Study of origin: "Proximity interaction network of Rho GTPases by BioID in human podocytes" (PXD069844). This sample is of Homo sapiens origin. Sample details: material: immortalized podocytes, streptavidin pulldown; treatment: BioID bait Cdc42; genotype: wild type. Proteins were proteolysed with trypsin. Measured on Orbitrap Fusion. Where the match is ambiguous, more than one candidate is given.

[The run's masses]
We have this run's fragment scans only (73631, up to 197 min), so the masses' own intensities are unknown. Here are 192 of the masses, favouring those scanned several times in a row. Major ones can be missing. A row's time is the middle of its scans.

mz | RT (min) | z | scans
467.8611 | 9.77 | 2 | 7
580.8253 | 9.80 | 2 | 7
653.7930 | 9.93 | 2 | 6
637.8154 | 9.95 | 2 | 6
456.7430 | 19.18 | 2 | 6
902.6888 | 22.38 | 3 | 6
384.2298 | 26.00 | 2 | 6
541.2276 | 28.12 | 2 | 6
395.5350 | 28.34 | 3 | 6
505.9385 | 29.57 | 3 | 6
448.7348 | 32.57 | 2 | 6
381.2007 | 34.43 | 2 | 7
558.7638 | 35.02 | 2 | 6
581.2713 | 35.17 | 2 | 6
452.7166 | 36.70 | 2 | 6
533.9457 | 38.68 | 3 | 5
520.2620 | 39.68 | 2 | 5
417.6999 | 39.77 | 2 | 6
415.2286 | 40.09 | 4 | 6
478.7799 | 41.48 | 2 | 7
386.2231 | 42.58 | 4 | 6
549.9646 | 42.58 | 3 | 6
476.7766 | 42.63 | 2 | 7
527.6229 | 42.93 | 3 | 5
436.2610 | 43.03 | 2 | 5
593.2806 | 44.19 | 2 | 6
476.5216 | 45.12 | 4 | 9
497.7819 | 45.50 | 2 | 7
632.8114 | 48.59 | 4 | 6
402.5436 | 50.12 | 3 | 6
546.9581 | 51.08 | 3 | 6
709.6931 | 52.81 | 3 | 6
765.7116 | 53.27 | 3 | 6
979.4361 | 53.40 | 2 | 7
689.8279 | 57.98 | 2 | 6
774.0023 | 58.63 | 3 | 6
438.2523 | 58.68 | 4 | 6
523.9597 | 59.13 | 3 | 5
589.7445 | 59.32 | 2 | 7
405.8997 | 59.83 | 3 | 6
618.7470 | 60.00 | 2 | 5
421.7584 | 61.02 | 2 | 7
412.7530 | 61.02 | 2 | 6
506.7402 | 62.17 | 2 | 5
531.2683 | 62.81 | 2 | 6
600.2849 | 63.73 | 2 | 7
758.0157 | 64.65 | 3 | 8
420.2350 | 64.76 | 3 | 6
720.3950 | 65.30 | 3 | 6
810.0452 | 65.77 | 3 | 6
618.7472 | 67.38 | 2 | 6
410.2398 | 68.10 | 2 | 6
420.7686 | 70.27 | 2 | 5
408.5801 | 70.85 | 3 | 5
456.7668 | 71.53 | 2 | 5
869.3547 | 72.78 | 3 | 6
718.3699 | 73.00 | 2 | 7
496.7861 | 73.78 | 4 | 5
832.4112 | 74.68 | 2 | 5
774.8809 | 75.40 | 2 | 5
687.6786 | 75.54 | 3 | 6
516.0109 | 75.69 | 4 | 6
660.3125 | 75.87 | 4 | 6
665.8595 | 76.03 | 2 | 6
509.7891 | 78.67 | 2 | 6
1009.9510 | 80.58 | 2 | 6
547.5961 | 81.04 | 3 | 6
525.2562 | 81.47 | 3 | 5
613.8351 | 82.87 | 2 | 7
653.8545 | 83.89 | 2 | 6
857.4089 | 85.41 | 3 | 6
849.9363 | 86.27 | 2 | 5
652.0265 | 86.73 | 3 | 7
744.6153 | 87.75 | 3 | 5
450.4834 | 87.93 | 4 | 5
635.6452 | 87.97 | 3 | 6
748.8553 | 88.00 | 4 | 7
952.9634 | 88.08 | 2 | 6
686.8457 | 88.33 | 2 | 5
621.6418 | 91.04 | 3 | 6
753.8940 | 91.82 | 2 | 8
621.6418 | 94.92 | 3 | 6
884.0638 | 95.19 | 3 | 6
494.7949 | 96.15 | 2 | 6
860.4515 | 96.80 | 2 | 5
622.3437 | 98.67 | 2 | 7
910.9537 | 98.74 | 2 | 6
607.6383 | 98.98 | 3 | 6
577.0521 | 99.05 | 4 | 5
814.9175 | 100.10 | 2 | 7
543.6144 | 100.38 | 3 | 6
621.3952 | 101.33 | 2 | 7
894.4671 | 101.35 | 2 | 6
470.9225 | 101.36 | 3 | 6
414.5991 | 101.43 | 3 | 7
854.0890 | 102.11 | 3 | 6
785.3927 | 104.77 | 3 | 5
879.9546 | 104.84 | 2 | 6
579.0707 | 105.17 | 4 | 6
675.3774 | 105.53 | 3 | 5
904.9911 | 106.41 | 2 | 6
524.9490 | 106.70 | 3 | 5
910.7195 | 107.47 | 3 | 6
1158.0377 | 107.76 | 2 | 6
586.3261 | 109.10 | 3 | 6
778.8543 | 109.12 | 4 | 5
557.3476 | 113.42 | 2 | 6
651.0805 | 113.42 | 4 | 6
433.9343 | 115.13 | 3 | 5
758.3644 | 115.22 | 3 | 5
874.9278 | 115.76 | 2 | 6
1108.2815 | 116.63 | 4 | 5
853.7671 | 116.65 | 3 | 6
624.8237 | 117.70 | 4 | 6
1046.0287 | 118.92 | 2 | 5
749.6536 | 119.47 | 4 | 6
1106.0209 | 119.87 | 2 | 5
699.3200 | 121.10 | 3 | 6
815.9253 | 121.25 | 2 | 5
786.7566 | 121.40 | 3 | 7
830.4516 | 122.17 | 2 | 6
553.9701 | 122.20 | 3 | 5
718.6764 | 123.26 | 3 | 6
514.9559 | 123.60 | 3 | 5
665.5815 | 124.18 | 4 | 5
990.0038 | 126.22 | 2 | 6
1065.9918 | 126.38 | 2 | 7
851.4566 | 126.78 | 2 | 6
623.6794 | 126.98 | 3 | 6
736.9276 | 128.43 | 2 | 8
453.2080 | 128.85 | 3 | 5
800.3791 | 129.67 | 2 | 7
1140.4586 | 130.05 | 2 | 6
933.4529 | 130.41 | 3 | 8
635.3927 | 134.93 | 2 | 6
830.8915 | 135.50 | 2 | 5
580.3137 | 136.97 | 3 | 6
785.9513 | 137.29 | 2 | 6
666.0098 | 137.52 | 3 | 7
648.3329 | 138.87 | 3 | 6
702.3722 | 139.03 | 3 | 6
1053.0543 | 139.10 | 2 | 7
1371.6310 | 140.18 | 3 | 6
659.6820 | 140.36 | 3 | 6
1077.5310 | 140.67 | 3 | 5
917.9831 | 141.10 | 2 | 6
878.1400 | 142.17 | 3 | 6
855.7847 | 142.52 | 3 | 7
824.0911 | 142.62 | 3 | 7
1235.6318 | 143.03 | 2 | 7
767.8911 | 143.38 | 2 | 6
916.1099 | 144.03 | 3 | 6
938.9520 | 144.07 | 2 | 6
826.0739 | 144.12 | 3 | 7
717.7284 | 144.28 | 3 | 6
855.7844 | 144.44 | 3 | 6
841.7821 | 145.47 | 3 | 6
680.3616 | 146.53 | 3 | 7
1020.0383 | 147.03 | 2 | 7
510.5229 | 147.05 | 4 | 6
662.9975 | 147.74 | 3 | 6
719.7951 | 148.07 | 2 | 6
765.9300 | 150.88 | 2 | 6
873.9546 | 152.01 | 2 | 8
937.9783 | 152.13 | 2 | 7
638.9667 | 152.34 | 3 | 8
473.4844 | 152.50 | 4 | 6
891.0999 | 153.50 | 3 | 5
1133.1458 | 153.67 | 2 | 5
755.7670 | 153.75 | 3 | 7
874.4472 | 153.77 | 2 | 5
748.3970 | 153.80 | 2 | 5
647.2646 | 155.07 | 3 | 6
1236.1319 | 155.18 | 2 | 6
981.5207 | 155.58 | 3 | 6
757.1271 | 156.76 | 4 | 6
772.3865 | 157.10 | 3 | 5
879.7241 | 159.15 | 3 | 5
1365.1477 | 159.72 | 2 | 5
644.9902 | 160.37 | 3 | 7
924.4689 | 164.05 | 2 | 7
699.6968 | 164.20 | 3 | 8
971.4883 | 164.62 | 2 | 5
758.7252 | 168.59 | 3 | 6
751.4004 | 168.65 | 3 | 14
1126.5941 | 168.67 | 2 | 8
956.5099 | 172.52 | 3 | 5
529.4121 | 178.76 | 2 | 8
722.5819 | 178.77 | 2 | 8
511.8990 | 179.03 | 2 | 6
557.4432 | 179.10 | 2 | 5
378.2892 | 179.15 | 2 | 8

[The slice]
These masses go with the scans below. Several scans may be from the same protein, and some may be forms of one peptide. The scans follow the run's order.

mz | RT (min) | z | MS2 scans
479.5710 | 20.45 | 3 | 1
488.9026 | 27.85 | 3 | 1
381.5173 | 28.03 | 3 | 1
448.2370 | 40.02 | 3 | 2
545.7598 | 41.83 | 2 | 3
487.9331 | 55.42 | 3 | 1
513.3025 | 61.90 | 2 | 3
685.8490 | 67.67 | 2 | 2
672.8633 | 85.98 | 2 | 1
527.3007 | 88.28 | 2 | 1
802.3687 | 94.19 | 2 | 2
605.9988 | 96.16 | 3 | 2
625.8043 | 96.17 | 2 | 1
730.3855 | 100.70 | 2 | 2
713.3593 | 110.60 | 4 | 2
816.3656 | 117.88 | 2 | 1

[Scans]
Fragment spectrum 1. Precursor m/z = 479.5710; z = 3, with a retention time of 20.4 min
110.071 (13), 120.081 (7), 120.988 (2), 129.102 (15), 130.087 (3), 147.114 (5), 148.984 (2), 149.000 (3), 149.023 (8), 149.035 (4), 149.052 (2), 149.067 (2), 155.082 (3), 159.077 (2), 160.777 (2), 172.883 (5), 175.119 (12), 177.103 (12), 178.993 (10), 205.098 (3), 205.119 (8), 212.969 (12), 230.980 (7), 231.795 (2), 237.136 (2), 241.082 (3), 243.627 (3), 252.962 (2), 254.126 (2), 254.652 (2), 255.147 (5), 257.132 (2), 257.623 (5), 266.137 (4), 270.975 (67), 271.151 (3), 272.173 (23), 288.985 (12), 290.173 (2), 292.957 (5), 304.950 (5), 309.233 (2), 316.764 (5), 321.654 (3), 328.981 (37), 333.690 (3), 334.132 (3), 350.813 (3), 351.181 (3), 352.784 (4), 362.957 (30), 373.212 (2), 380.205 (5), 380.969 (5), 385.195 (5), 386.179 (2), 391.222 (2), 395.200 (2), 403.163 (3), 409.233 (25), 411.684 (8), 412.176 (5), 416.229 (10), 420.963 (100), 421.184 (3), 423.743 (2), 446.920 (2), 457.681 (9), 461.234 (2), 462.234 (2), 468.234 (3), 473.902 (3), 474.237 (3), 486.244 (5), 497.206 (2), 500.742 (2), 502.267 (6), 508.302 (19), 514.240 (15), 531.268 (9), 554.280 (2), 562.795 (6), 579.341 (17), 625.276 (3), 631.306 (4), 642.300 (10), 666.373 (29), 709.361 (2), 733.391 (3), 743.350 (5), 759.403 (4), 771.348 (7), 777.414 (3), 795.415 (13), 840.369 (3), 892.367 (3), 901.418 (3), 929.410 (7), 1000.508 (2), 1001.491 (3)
Possible peptides: {"NRNEQESAVHPR": "high"}
Source protein: Drebrin-like protein (DBNL, Q9UJU6)
Peaks accounted for: imm H at 110.071, y1 at 175.119, y3 2+ at 205.119, b2-NH3 at 254.126, y4 2+ at 254.652, y2-NH3 at 255.147, b4 2+ at 257.623, b2 at 271.151, y2 at 272.173, y5 2+ at 290.173, b5 2+ at 321.654, y6 2+ at 333.690, b3 at 385.195, b6 2+ at 386.179, y3-H2O at 391.222, y3 at 409.233, b7-NH3 2+ at 421.184, y8 2+ at 462.234, precursor-NH3 3+ at 473.902, precursor-NH3 3+ isotope at 474.237, a4 at 486.244, b4-NH3 at 497.206, y4 at 508.302, b4 at 514.240, y5 at 579.341, b5-NH3 at 625.276, b5 at 642.300, y6 at 666.373, a6 at 743.350, b6 at 771.348, y7-H2O at 777.414, y7 at 795.415, b7-H2O at 840.369, a8 at 901.418, b8 at 929.410

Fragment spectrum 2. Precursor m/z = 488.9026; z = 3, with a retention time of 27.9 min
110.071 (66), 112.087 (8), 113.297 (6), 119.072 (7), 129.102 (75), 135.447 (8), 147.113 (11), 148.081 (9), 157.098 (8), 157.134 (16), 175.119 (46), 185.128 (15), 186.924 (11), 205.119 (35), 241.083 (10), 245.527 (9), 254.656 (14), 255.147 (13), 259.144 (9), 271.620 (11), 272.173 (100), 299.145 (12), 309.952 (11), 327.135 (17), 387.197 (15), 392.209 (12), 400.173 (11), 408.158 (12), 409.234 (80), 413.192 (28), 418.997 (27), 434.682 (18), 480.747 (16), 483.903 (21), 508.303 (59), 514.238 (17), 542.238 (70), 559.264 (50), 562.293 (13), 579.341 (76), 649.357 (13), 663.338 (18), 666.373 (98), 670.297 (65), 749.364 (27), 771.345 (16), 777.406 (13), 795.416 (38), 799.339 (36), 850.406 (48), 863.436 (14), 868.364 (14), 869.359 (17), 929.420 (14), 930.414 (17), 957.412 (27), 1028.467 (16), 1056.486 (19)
Compared with scan 1, the neutral mass is about 27.99 Da heavier. The peaks in common include scan 1's y2, y3, y3 2+, y4, y4 2+, y5, y6 and y7. Shifted by that mass, divided by the ion's charge: scan 1's b2 to 299.145, b3 to 413.192, b4 to 542.238, b4 2+ to 271.620, b5 to 670.297.
Possible peptides: {"(+27.99)-NRNEQESAVHPR": "fairly high"}
Source protein: Drebrin-like protein (DBNL, Q9UJU6)
Peaks accounted for: imm H at 110.071, imm R-NH3 at 112.087, y1 at 175.119, y3 2+ at 205.119, y4 2+ at 254.656, y2-NH3 at 255.147, b4 2+ at 271.620, y2 at 272.173, b2 at 299.145, b5-NH3 2+ at 327.135, y3-NH3 at 392.209, b6 2+ at 400.173, y3 at 409.234, b3 at 413.192, b7-H2O 2+ at 434.682, y4 at 508.303, a4 at 514.238, b4 at 542.238, y5 at 579.341, y6-NH3 at 649.357, y6 at 666.373, b5 at 670.297, a6 at 771.345, y7-H2O at 777.406, y7 at 795.416, b6 at 799.339, b7-H2O at 868.364, b7-NH3 at 869.359, a8 at 929.420, b8 at 957.412, b9 at 1056.486

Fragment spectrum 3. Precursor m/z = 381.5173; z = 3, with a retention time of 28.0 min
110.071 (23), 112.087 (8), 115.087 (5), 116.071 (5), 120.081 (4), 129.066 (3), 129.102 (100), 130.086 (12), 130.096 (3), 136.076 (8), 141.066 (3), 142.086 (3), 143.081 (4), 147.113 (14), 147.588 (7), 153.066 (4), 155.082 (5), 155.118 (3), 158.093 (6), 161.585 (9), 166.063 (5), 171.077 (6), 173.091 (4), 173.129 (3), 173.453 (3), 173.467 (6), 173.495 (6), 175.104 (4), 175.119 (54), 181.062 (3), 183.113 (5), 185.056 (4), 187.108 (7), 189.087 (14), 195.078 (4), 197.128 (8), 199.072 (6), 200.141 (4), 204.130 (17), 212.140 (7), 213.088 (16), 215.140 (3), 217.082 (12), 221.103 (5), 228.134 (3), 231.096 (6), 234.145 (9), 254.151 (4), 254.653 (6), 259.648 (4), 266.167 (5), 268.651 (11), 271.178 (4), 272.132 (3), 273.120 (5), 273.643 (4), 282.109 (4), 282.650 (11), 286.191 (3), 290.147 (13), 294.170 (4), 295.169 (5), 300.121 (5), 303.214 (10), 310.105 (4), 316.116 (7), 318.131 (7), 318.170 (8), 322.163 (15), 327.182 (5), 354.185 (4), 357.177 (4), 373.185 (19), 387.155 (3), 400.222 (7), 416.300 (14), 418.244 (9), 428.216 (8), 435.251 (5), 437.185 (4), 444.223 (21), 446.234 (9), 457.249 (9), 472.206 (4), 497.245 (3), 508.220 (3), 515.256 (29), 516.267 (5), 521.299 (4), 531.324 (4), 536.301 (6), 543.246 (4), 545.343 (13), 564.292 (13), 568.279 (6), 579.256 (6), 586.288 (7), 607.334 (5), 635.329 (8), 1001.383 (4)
Possible peptides: {"(+27.99)-HRIEAAM(+15.99)DR": "fairly high"}
Source protein: Afadin (AFDN, P55196)
Peaks accounted for: imm H at 110.071, imm R-NH3 at 112.087, y1-NH3 at 158.093, b2 2+ at 161.585, b1 at 166.063, y1 at 175.119, y2-H2O at 272.132, y2-NH3 at 273.120, b4-H2O 2+ at 273.643, b4 2+ at 282.650, y2 at 290.147, a2 at 294.170, b5 2+ at 318.170, b2 at 322.163, y3-CH4SO at 373.185, b3 at 435.251, y3 at 437.185, y4-CH4SO at 444.223, y4 at 508.220, y5-CH4SO at 515.256, b4 at 564.292, y5 at 579.256, a5 at 607.334, b5 at 635.329

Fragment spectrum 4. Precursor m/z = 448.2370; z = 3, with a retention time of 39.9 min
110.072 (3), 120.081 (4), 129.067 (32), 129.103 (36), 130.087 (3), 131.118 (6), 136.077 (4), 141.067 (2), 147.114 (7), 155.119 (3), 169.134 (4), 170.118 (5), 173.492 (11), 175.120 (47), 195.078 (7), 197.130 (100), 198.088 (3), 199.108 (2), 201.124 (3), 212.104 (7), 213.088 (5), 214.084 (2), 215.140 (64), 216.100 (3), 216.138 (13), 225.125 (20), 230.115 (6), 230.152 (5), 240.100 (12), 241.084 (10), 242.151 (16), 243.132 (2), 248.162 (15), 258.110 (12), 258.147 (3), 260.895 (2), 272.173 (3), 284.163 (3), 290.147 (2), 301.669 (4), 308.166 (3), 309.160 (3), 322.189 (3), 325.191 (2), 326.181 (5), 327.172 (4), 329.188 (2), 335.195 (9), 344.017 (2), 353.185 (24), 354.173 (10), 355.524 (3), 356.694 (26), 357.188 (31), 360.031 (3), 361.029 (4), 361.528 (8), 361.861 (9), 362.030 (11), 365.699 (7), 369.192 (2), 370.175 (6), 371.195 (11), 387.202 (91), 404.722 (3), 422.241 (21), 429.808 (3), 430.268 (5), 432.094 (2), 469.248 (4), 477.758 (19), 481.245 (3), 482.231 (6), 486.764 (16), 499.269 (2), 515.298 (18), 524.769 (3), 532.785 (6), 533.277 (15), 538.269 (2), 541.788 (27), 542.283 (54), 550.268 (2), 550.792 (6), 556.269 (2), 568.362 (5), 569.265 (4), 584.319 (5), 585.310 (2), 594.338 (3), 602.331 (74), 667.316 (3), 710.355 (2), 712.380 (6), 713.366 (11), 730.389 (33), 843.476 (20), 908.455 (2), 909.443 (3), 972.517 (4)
Possible peptides: {"EIQELQSKPDR": "high"}
Source protein: Afadin (AFDN, P55196)
Peaks accounted for: y1 at 175.120, QS-H2O internal at 198.088, PD internal at 213.088, a2 at 215.140, QS internal at 216.100, SK internal at 216.138, b2-H2O at 225.125, QE-CO internal at 230.115, QE-H2O internal at 240.100, IQ internal at 242.151, b2 at 243.132, QE internal at 258.110, y2 at 290.147, y5 2+ at 301.669, b3-H2O at 353.185, b3-NH3 at 354.173, y6-H2O 2+ at 356.694, y6-NH3 2+ at 357.188, y6 2+ at 365.699, y3-H2O at 369.192, y3-NH3 at 370.175, b3 at 371.195, y3 at 387.202, y7 2+ at 422.241, y8-H2O 2+ at 477.758, b4-H2O at 482.231, y8 2+ at 486.764, y4 at 515.298, y9-H2O 2+ at 541.788, y9-NH3 2+ at 542.283, y9 2+ at 550.792, y5-H2O at 584.319, y5 at 602.331, y6-H2O at 712.380, y6-NH3 at 713.366, y6 at 730.389, y7 at 843.476, y8 at 972.517

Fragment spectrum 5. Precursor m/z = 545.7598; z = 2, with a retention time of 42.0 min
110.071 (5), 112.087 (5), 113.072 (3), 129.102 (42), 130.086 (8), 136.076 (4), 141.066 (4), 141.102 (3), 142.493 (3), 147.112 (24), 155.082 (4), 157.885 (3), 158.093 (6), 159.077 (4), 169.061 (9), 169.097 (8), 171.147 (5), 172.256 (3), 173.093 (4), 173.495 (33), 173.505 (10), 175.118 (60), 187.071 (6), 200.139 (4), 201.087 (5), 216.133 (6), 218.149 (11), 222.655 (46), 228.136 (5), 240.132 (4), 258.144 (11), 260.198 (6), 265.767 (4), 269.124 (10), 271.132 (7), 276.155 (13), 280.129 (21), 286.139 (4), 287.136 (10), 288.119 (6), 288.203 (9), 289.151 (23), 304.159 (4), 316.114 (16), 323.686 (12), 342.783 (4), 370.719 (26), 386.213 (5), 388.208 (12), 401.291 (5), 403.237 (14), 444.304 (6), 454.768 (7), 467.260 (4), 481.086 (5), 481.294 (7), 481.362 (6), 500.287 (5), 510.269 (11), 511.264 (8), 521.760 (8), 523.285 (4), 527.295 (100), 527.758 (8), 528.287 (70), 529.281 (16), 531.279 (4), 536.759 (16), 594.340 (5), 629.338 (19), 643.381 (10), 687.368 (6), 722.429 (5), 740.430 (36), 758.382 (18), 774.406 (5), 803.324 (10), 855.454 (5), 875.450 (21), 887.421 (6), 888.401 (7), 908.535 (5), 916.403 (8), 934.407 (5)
Possible peptides: {"(+27.99)-SAEESDRLR": "medium", "S(+27.99)AEESDRLR": "very low"}
Source protein: Afadin (AFDN, P55196)
Fragments explained for the leading candidate: imm R-NH3 at 112.087, y1-NH3 at 158.093, a2 at 159.077, b2-H2O at 169.061, y1 at 175.118, b2 at 187.071, a3 at 288.119, y2 at 288.203, b3 at 316.114, y5 2+ at 323.686, y6 2+ at 388.208, y3 at 444.304, precursor-H2O 2+ at 536.759, y5-NH3 at 629.338, y6-NH3 at 758.382, b7 at 803.324, y7-NH3 at 887.421, a8 at 888.401, b8 at 916.403

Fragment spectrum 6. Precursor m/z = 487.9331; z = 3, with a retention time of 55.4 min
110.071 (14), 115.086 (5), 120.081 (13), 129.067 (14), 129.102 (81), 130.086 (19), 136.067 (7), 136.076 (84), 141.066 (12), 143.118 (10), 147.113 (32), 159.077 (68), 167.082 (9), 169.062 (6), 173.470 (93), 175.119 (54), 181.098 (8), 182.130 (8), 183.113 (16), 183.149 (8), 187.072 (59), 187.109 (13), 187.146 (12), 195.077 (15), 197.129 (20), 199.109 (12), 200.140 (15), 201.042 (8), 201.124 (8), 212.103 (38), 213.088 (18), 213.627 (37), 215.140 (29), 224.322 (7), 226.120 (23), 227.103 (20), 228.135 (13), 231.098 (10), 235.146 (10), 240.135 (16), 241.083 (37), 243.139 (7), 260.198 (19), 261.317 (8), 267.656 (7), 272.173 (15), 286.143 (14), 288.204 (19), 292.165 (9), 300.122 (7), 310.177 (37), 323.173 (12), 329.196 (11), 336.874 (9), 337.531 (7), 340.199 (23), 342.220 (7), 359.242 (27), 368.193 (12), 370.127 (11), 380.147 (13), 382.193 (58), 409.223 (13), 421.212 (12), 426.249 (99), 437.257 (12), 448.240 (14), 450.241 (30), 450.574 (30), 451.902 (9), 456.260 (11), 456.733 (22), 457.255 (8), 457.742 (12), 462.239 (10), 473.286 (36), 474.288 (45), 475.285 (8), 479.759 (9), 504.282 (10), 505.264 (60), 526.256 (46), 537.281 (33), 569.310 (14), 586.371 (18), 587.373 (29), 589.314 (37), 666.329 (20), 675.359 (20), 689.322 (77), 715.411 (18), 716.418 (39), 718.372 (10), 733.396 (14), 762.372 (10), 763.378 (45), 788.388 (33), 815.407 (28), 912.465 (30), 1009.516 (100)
Possible peptides: {"IPNKPPPEYPGPR": "high"}
Source protein: Tyrosine-protein phosphatase non-receptor type 14 (PTPN14, Q15678)
Peaks accounted for: imm Y at 136.076, y1 at 175.119, a2 at 183.149, y4 2+ at 213.627, y2 at 272.173, PPP internal at 292.165, y3 at 329.196, PNK internal at 340.199, y4-NH3 at 409.223, PPPE internal at 421.212, y4 at 426.249, PNKP internal at 437.257, y12 3+ at 450.241, y12 3+ isotope at 450.574, y8 2+ at 456.733, y9 2+ at 505.264, y10 2+ at 569.310, y5 at 589.314, y7 at 815.407, y8 at 912.465, y9 at 1009.516

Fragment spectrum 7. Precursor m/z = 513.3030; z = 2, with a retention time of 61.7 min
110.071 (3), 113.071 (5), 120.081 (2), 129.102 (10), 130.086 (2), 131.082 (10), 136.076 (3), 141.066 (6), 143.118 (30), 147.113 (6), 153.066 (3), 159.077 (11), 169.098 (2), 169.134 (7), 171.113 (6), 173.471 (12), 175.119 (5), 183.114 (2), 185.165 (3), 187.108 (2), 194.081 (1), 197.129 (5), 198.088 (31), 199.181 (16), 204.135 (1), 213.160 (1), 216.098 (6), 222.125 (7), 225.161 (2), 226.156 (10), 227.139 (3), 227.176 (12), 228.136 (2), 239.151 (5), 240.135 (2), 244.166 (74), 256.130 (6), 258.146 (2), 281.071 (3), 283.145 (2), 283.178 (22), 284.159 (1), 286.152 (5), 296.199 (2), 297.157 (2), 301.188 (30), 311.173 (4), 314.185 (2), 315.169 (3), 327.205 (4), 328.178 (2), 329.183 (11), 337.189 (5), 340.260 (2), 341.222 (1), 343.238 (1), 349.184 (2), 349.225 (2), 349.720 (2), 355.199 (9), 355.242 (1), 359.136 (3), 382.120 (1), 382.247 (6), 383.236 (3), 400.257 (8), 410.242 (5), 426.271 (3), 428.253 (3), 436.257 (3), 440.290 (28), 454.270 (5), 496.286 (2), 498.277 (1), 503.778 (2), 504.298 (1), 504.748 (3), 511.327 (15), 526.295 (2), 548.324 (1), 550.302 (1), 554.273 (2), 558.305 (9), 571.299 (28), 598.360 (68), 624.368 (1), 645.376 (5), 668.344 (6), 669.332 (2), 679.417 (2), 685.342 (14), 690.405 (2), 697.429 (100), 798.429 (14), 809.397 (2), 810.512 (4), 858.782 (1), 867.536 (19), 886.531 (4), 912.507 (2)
Possible peptides: {"GTGIVSAPVPK": "high"}
Source protein: Small ribosomal subunit protein uS5 (RPS2, P15880)
Peaks accounted for: y1-H2O at 129.102, y1-NH3 at 130.086, a2 at 131.082, b2-H2O at 141.066, GI-CO internal at 143.118, y1 at 147.113, b2 at 159.077, AP internal at 169.098, PV-CO internal at 169.134, GI internal at 171.113, IV-CO internal at 185.165, VS internal at 187.108, PV internal at 197.129, b3-H2O at 198.088, IV internal at 213.160, b3 at 216.098, y2-H2O at 226.156, y2-NH3 at 227.139, VSA-H2O internal at 240.135, y2 at 244.166, SAP internal at 256.130, VSA internal at 258.146, a4 at 301.188, b4-H2O at 311.173, b4 at 329.183, y3 at 343.238, VSAP internal at 355.199, a5 at 400.257, b5-H2O at 410.242, b5 at 428.253, y4 at 440.290, precursor-H2O 2+ at 504.298, y5 at 511.327, y6 at 598.360, y7-H2O at 679.417, y7 at 697.429, y8 at 810.512, y9 at 867.536

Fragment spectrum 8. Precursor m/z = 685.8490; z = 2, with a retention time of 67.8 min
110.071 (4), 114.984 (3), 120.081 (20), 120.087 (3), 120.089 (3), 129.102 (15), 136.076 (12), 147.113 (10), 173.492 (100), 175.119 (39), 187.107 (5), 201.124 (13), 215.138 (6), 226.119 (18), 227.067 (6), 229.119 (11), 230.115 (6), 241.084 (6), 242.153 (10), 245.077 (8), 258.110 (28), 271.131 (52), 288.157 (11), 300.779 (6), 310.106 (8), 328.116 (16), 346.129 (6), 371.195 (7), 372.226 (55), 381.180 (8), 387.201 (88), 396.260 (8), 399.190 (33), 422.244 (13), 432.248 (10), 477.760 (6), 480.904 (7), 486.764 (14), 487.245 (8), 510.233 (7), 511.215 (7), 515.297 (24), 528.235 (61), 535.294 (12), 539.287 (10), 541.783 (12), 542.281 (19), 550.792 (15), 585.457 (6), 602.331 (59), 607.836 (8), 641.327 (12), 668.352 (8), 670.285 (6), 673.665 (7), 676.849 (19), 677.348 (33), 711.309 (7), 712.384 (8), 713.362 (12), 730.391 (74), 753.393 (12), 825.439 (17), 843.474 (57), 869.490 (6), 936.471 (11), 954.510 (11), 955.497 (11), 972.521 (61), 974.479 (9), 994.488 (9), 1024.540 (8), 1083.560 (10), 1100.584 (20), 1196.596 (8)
Against scan 4, this peptide measures about 27.99 Da heavier. The peaks in common include scan 4's y4, y5, y6, y7, y7 2+, y8, y8 2+ and y9 2+. Shifted by that mass: scan 4's b2 to 271.131, b3 to 399.190.
Possible peptides: {"(+27.99)-EIQELQSKPDR": "fairly high"}
Source protein: Afadin (AFDN, P55196)
Peaks accounted for: y1 at 175.119, QE-CO internal at 230.115, IQ internal at 242.153, QE internal at 258.110, b2 at 271.131, a3 at 371.195, b3-H2O at 381.180, y3 at 387.201, b3 at 399.190, y7 2+ at 422.244, y8-H2O 2+ at 477.760, y8 2+ at 486.764, b4-NH3 at 511.215, y4 at 515.297, b4 at 528.235, y9-H2O 2+ at 541.783, y9-NH3 2+ at 542.281, y9 2+ at 550.792, y5 at 602.331, b5 at 641.327, precursor-H2O 2+ at 676.849, precursor-NH3 2+ at 677.348, y6-H2O at 712.384, y6-NH3 at 713.362, y6 at 730.391, y7 at 843.474, y8-H2O at 954.510, y8-NH3 at 955.497, y8 at 972.521, y9-NH3 at 1083.560, y9 at 1100.584, b10 at 1196.596

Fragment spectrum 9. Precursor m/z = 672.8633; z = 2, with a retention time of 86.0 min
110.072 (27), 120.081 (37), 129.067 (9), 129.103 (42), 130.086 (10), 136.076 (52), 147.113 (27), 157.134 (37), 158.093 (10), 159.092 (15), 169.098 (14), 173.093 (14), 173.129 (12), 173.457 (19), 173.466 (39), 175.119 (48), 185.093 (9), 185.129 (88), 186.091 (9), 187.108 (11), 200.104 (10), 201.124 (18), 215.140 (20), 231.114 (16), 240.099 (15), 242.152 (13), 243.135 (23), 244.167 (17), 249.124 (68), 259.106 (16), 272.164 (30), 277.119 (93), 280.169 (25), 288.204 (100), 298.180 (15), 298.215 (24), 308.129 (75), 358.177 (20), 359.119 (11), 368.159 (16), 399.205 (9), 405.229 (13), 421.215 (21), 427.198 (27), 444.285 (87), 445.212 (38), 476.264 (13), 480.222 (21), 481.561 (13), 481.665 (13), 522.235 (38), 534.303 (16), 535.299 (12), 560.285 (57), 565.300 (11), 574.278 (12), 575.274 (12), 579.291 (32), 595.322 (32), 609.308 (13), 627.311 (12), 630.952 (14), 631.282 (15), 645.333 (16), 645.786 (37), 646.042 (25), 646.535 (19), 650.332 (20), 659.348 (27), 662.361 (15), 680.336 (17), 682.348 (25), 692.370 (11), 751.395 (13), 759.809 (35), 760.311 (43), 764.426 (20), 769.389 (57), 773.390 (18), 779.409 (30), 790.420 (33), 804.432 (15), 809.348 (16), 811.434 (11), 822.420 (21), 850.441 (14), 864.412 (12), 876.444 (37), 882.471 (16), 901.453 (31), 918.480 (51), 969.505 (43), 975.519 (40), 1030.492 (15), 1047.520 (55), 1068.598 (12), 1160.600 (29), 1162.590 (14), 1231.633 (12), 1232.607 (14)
Possible peptides: {"LALEQQQLIC(+58.01)K": "high"}
Source protein: Calcium homeostasis endoplasmic reticulum protein (CHERP, Q8IWX8)
Peaks accounted for: y1-H2O at 129.103, y1-NH3 at 130.086, y1 at 147.113, a2 at 157.134, b2 at 185.129, b3 at 298.215, y2 at 308.129, y3 at 421.215, y4 at 534.303, y5-NH3 at 645.333, y5 at 662.361, y6-NH3 at 773.390, y6 at 790.420, b7 at 811.434, y7-NH3 at 901.453, y7 at 918.480, y8-NH3 at 1030.492, y8 at 1047.520, y9 at 1160.600, y10 at 1231.633
Likely interfering peptide: EFVSISSPAHVAT, 2+, precursor 672.84. Ions: b2 at 277.119, y6 at 595.322, y8 at 769.389, y9 at 882.471, y10 at 969.505

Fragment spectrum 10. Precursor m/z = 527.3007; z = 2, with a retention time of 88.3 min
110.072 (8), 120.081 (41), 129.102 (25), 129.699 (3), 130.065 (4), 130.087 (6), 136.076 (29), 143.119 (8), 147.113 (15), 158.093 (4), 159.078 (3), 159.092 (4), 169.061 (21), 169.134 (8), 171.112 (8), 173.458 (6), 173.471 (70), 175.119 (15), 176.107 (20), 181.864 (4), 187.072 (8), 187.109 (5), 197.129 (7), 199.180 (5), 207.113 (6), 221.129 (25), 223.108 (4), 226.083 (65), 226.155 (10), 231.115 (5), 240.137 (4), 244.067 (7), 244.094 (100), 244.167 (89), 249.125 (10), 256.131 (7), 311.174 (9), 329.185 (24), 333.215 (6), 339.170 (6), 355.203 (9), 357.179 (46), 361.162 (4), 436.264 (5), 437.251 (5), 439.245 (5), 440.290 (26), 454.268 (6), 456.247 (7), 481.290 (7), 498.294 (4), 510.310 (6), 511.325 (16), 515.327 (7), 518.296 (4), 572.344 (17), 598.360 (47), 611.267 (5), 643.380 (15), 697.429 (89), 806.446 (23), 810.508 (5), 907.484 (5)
Relative to scan 7, this peptide measures about 28.00 Da heavier. Recurring here: that scan's y1, y2, y4, y5, y6, y7 and y8. Moved by the same mass: that scan's b2 to 187.072, b3 to 244.094, b4 to 357.179, b5 to 456.247.
Possible peptides: {"(+27.99)-GTGIVSAPVPK": "fairly high"}
Source protein: Small ribosomal subunit protein uS5 (RPS2, P15880)
Peaks accounted for: y1-H2O at 129.102, y1-NH3 at 130.087, GI-CO internal at 143.119, y1 at 147.113, a2 at 159.078, b2-H2O at 169.061, PV-CO internal at 169.134, GI internal at 171.112, b2 at 187.072, VS internal at 187.109, PV internal at 197.129, b3-H2O at 226.083, y2-H2O at 226.155, b3 at 244.094, y2 at 244.167, SAP internal at 256.131, a4 at 329.185, b4-H2O at 339.170, b4 at 357.179, y4 at 440.290, b5 at 456.247, y5 at 511.325, precursor-H2O 2+ at 518.296, y6 at 598.360, y7 at 697.429, y8 at 810.508, b10 at 907.484

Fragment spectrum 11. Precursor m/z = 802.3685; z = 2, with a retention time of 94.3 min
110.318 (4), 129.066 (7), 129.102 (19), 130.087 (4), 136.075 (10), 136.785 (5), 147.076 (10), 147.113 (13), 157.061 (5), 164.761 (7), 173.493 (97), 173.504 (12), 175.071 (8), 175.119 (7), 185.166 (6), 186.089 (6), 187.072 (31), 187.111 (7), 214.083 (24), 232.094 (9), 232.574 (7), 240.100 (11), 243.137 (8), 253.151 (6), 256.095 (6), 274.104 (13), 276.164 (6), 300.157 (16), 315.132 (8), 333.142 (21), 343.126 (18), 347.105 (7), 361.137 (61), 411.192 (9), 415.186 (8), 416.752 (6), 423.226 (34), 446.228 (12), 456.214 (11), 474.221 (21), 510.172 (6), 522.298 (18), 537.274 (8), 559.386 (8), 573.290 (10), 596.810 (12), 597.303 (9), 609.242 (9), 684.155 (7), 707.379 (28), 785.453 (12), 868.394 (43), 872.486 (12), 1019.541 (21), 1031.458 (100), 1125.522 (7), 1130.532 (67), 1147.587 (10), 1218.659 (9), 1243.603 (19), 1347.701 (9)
Possible peptides: {"SSGEIVYC(+58.01)GQVFEK": "high"}
Source protein: Large ribosomal subunit protein eL20 (RPL18A, Q02543)
Peaks accounted for: y1-H2O at 129.102, y1-NH3 at 130.087, imm Y at 136.075, a2 at 147.076, y1 at 147.113, b2-H2O at 157.061, b2 at 175.071, GQ internal at 186.089, GE internal at 187.072, b3-H2O at 214.083, b3 at 232.094, EI internal at 243.137, SGE-H2O internal at 256.095, SGE internal at 274.104, GEI internal at 300.157, a4 at 333.142, b4-H2O at 343.126, C(+58.01)GQ internal at 347.105, b4 at 361.137, y3 at 423.226, a5 at 446.228, b5-H2O at 456.214, b5 at 474.221, y4 at 522.298, b6 at 573.290, y6 at 707.379, y7 at 868.394, y8 at 1031.458, y9 at 1130.532, y10 at 1243.603

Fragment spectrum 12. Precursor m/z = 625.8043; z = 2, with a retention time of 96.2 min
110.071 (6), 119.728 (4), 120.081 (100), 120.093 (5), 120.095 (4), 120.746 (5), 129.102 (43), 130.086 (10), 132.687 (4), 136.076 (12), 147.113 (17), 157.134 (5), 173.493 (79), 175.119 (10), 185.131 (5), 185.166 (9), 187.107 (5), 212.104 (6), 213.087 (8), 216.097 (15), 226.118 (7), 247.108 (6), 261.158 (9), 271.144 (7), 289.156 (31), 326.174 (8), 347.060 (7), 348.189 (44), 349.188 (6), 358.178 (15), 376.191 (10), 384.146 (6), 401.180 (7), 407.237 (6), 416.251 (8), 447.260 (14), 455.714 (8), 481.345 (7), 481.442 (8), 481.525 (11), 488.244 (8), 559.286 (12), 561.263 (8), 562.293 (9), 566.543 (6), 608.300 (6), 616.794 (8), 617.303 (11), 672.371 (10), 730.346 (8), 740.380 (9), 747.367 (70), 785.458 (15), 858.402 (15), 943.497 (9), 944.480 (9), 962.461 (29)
Possible peptides: {"(+27.99)-LFSQGQDVSNK": "fairly high"}
Source protein: Afadin (AFDN, P55196)
Peaks accounted for: imm F at 120.081, y1-H2O at 129.102, y1-NH3 at 130.086, y1 at 147.113, VS internal at 187.107, SQ internal at 216.097, y2 at 261.158, b2-H2O at 271.144, b2 at 289.156, y3 at 348.189, b3-H2O at 358.178, b3 at 376.191, SQGQ internal at 401.180, y4 at 447.260, b5 at 561.263, y5 at 562.293, precursor-H2O 2+ at 616.794, precursor-NH3 2+ at 617.303, y7-NH3 at 730.346, y7 at 747.367, y8-NH3 at 858.402, y9 at 962.461

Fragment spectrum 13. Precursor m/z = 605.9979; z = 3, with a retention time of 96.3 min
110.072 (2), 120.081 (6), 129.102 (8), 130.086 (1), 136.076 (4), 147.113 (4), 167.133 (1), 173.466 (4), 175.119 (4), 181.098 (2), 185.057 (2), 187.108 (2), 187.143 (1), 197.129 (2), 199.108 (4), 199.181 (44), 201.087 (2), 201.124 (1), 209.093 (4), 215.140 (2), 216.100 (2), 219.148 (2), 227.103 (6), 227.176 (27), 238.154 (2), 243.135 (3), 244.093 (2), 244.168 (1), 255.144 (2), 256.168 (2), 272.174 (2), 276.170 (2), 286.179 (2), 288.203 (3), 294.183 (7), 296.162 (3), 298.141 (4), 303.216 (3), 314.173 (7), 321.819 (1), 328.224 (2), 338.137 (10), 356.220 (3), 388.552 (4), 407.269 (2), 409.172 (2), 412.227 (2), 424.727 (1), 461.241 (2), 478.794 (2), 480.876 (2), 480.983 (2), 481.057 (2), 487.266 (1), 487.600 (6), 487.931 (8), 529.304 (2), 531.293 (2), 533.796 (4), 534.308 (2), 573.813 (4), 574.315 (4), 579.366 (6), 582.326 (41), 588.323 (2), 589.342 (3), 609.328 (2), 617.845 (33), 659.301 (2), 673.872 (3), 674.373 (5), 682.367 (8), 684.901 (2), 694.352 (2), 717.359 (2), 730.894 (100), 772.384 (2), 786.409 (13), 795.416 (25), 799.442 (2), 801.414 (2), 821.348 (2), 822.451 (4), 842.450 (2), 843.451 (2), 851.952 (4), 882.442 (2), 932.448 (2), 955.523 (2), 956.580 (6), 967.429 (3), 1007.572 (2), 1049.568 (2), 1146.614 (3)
Possible peptides: {"LLEPEAPGLC(+58.01)RPPLPR": "high"}
Source protein: Afadin (AFDN, P55196)
Peaks accounted for: y1 at 175.119, EP-CO internal at 199.108, a2 at 199.181, EA internal at 201.087, EP-H2O internal at 209.093, LE-CO internal at 215.140, EP internal at 227.103, b2 at 227.176, LE internal at 243.135, y2-NH3 at 255.144, y2 at 272.174, PEA internal at 298.141, a3 at 328.224, b3 at 356.220, y13 3+ at 487.600, y13 3+ isotope at 487.931, y9 2+ at 533.796, y10-NH3 2+ at 573.813, y10-NH3 2+ isotope at 574.315, y5 at 579.366, y10 2+ at 582.326, y11-NH3 2+ at 609.328, y11 2+ at 617.845, y12 2+ at 682.367, y13 2+ at 730.894, y14-H2O 2+ at 786.409, y14 2+ at 795.416, y15-NH3 2+ at 843.451, y15 2+ at 851.952, y9-NH3 at 1049.568, y10-NH3 at 1146.614

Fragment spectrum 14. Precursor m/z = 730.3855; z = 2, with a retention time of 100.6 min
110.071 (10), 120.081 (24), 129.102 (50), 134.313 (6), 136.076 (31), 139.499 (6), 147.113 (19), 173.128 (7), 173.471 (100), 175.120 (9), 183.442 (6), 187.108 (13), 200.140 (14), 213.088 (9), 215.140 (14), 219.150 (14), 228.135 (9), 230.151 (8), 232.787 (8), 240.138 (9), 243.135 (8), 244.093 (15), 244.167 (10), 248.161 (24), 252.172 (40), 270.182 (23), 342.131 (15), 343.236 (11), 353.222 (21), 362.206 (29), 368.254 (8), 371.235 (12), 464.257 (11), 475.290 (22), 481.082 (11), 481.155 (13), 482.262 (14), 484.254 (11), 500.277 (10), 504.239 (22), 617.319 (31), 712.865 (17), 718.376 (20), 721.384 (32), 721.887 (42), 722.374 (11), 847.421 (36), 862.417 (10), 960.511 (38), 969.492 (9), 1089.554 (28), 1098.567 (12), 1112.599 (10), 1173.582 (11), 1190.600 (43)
Possible peptides: {"(+27.99)-KLTELENELNTK": "medium", "K(+27.99)LTELENELNTK": "very low"}
Source protein: Afadin (AFDN, P55196)
Fragments explained for the leading candidate: a1 at 129.102, y1 at 147.113, LN-CO internal at 200.140, LT internal at 215.140, LN internal at 228.135, y2-H2O at 230.151, EL internal at 243.135, EN internal at 244.093, y2 at 248.161, b2-H2O at 252.172, b2 at 270.182, a3 at 343.236, b3-H2O at 353.222, y3 at 362.206, b3 at 371.235, y4 at 475.290, b4-H2O at 482.262, b4 at 500.277, y6 at 718.376, precursor-H2O 2+ at 721.384, precursor-NH3 2+ at 721.887, y7 at 847.421, y8 at 960.511, y9 at 1089.554, b9 at 1098.567, y10-NH3 at 1173.582, y10 at 1190.600

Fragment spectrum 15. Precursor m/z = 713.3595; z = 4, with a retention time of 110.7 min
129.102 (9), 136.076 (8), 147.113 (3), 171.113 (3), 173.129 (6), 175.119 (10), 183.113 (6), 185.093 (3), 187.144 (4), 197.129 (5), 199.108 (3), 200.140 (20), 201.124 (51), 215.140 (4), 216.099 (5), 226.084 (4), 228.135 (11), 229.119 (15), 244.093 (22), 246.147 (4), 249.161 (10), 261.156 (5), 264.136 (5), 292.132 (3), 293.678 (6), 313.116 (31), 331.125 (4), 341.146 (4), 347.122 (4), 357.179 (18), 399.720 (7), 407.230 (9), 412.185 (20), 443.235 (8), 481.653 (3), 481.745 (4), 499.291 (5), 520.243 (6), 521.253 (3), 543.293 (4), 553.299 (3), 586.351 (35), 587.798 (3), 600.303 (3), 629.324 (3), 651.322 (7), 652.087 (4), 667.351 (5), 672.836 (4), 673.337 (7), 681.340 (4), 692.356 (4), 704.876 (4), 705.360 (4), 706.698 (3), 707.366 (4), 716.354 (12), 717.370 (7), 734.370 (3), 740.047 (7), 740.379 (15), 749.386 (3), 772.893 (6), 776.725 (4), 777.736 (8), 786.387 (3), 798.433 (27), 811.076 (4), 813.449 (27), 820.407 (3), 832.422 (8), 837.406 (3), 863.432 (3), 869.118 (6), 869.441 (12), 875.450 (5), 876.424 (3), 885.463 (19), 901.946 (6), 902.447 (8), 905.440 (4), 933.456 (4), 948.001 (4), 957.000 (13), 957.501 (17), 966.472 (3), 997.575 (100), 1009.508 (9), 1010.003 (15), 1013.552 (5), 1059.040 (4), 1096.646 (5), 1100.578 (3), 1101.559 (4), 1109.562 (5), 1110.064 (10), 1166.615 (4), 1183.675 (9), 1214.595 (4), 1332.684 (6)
Possible peptides: {"DLQYITVSKEELSSGDSLSPDPWKR": "high"}
Source protein: Afadin (AFDN, P55196)
Peaks accounted for: imm Y at 136.076, y1 at 175.119, a2 at 201.124, b2 at 229.119, y4 2+ at 293.678, SSGD internal at 347.122, b3 at 357.179, y6 2+ at 399.720, y7 2+ at 443.235, b4 at 520.243, y9 2+ at 543.293, y4 at 586.351, y11 2+ at 629.324, y12 2+ at 672.836, y18 3+ at 673.337, y13 2+ at 716.354, b6 at 734.370, y20 3+ at 740.047, y20 3+ isotope at 740.379, y14 2+ at 772.893, y21 3+ at 777.736, y6 at 798.433, y15 2+ at 837.406, y7 at 885.463, y16 2+ at 901.946, y16 2+ isotope at 902.447, y18 2+ at 1009.508, y18 2+ isotope at 1010.003, y19 2+ at 1059.040, y20 2+ at 1109.562, y20 2+ isotope at 1110.064

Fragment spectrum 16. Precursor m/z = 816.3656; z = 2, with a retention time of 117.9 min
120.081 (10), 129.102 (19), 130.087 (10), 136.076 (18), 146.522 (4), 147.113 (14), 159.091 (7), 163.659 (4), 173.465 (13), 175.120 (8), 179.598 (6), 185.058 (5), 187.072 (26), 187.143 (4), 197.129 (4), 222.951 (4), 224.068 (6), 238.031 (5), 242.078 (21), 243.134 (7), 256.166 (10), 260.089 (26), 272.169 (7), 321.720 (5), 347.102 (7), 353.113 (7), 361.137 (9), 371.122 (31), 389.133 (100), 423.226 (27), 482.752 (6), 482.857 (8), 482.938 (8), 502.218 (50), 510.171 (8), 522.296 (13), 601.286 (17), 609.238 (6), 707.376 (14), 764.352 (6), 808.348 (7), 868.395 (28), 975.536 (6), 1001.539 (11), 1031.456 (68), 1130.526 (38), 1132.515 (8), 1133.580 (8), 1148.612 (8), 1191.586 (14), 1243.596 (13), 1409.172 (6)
Relative to scan 11, the neutral mass is about 27.99 Da heavier. The peaks in common include that scan's y1, y3, y4, y6, y7, y8 and y9. Moved by the same mass: scan 11's b3 to 260.089, b4 to 389.133, b5 to 502.218, b6 to 601.286.
Possible peptides: {"(+27.99)-SSGEIVYC(+58.01)GQVFEK": "medium"}
Source protein: Large ribosomal subunit protein eL20 (RPL18A, Q02543), if the peptide is right
Peaks accounted for: imm F at 120.081, y1-H2O at 129.102, y1-NH3 at 130.087, imm Y at 136.076, y1 at 147.113, b2-H2O at 185.058, GE internal at 187.072, b3-H2O at 242.078, EI internal at 243.134, b3 at 260.089, C(+58.01)GQ internal at 347.102, a4 at 361.137, b4-H2O at 371.122, b4 at 389.133, y3 at 423.226, b5 at 502.218, YC(+58.01)GQ internal at 510.171, y4 at 522.296, b6 at 601.286, y6 at 707.376, b7 at 764.352, y7 at 868.395, y8 at 1031.456, y9 at 1130.526

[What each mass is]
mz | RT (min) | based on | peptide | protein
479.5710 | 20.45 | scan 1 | NRNEQESAVHPR | DBNL
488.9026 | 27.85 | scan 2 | (+27.99)-NRNEQESAVHPR | DBNL
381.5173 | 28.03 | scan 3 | (+27.99)-HRIEAAM(+15.99)DR | AFDN
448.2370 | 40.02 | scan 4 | EIQELQSKPDR | AFDN
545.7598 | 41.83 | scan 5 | (+27.99)-SAEESDRLR (site uncertain) | AFDN
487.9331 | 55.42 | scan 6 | IPNKPPPEYPGPR | PTPN14
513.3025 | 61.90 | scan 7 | GTGIVSAPVPK | RPS2
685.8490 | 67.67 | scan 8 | (+27.99)-EIQELQSKPDR | AFDN
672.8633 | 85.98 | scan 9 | LALEQQQLIC(+58.01)K | CHERP
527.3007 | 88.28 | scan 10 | (+27.99)-GTGIVSAPVPK | RPS2
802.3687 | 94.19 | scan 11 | SSGEIVYC(+58.01)GQVFEK | RPL18A
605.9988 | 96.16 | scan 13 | LLEPEAPGLC(+58.01)RPPLPR | AFDN
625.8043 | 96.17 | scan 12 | (+27.99)-LFSQGQDVSNK | AFDN
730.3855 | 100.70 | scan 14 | (+27.99)-KLTELENELNTK (site uncertain) | AFDN
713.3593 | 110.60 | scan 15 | DLQYITVSKEELSSGDSLSPDPWKR | AFDN
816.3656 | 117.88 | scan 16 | (+27.99)-SSGEIVYC(+58.01)GQVFEK (uncertain) | RPL18A, if the peptide is right

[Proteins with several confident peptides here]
- Scans 3, 4, 5, 8, 12, 13, 14 and 15: 7 peptides of Afadin (AFDN, P55196). These scans cover residues 1290-1298, 1494-1518, 1539-1558, 1675-1690, 1797-1807 and 1813-1824 of its 1824 residues.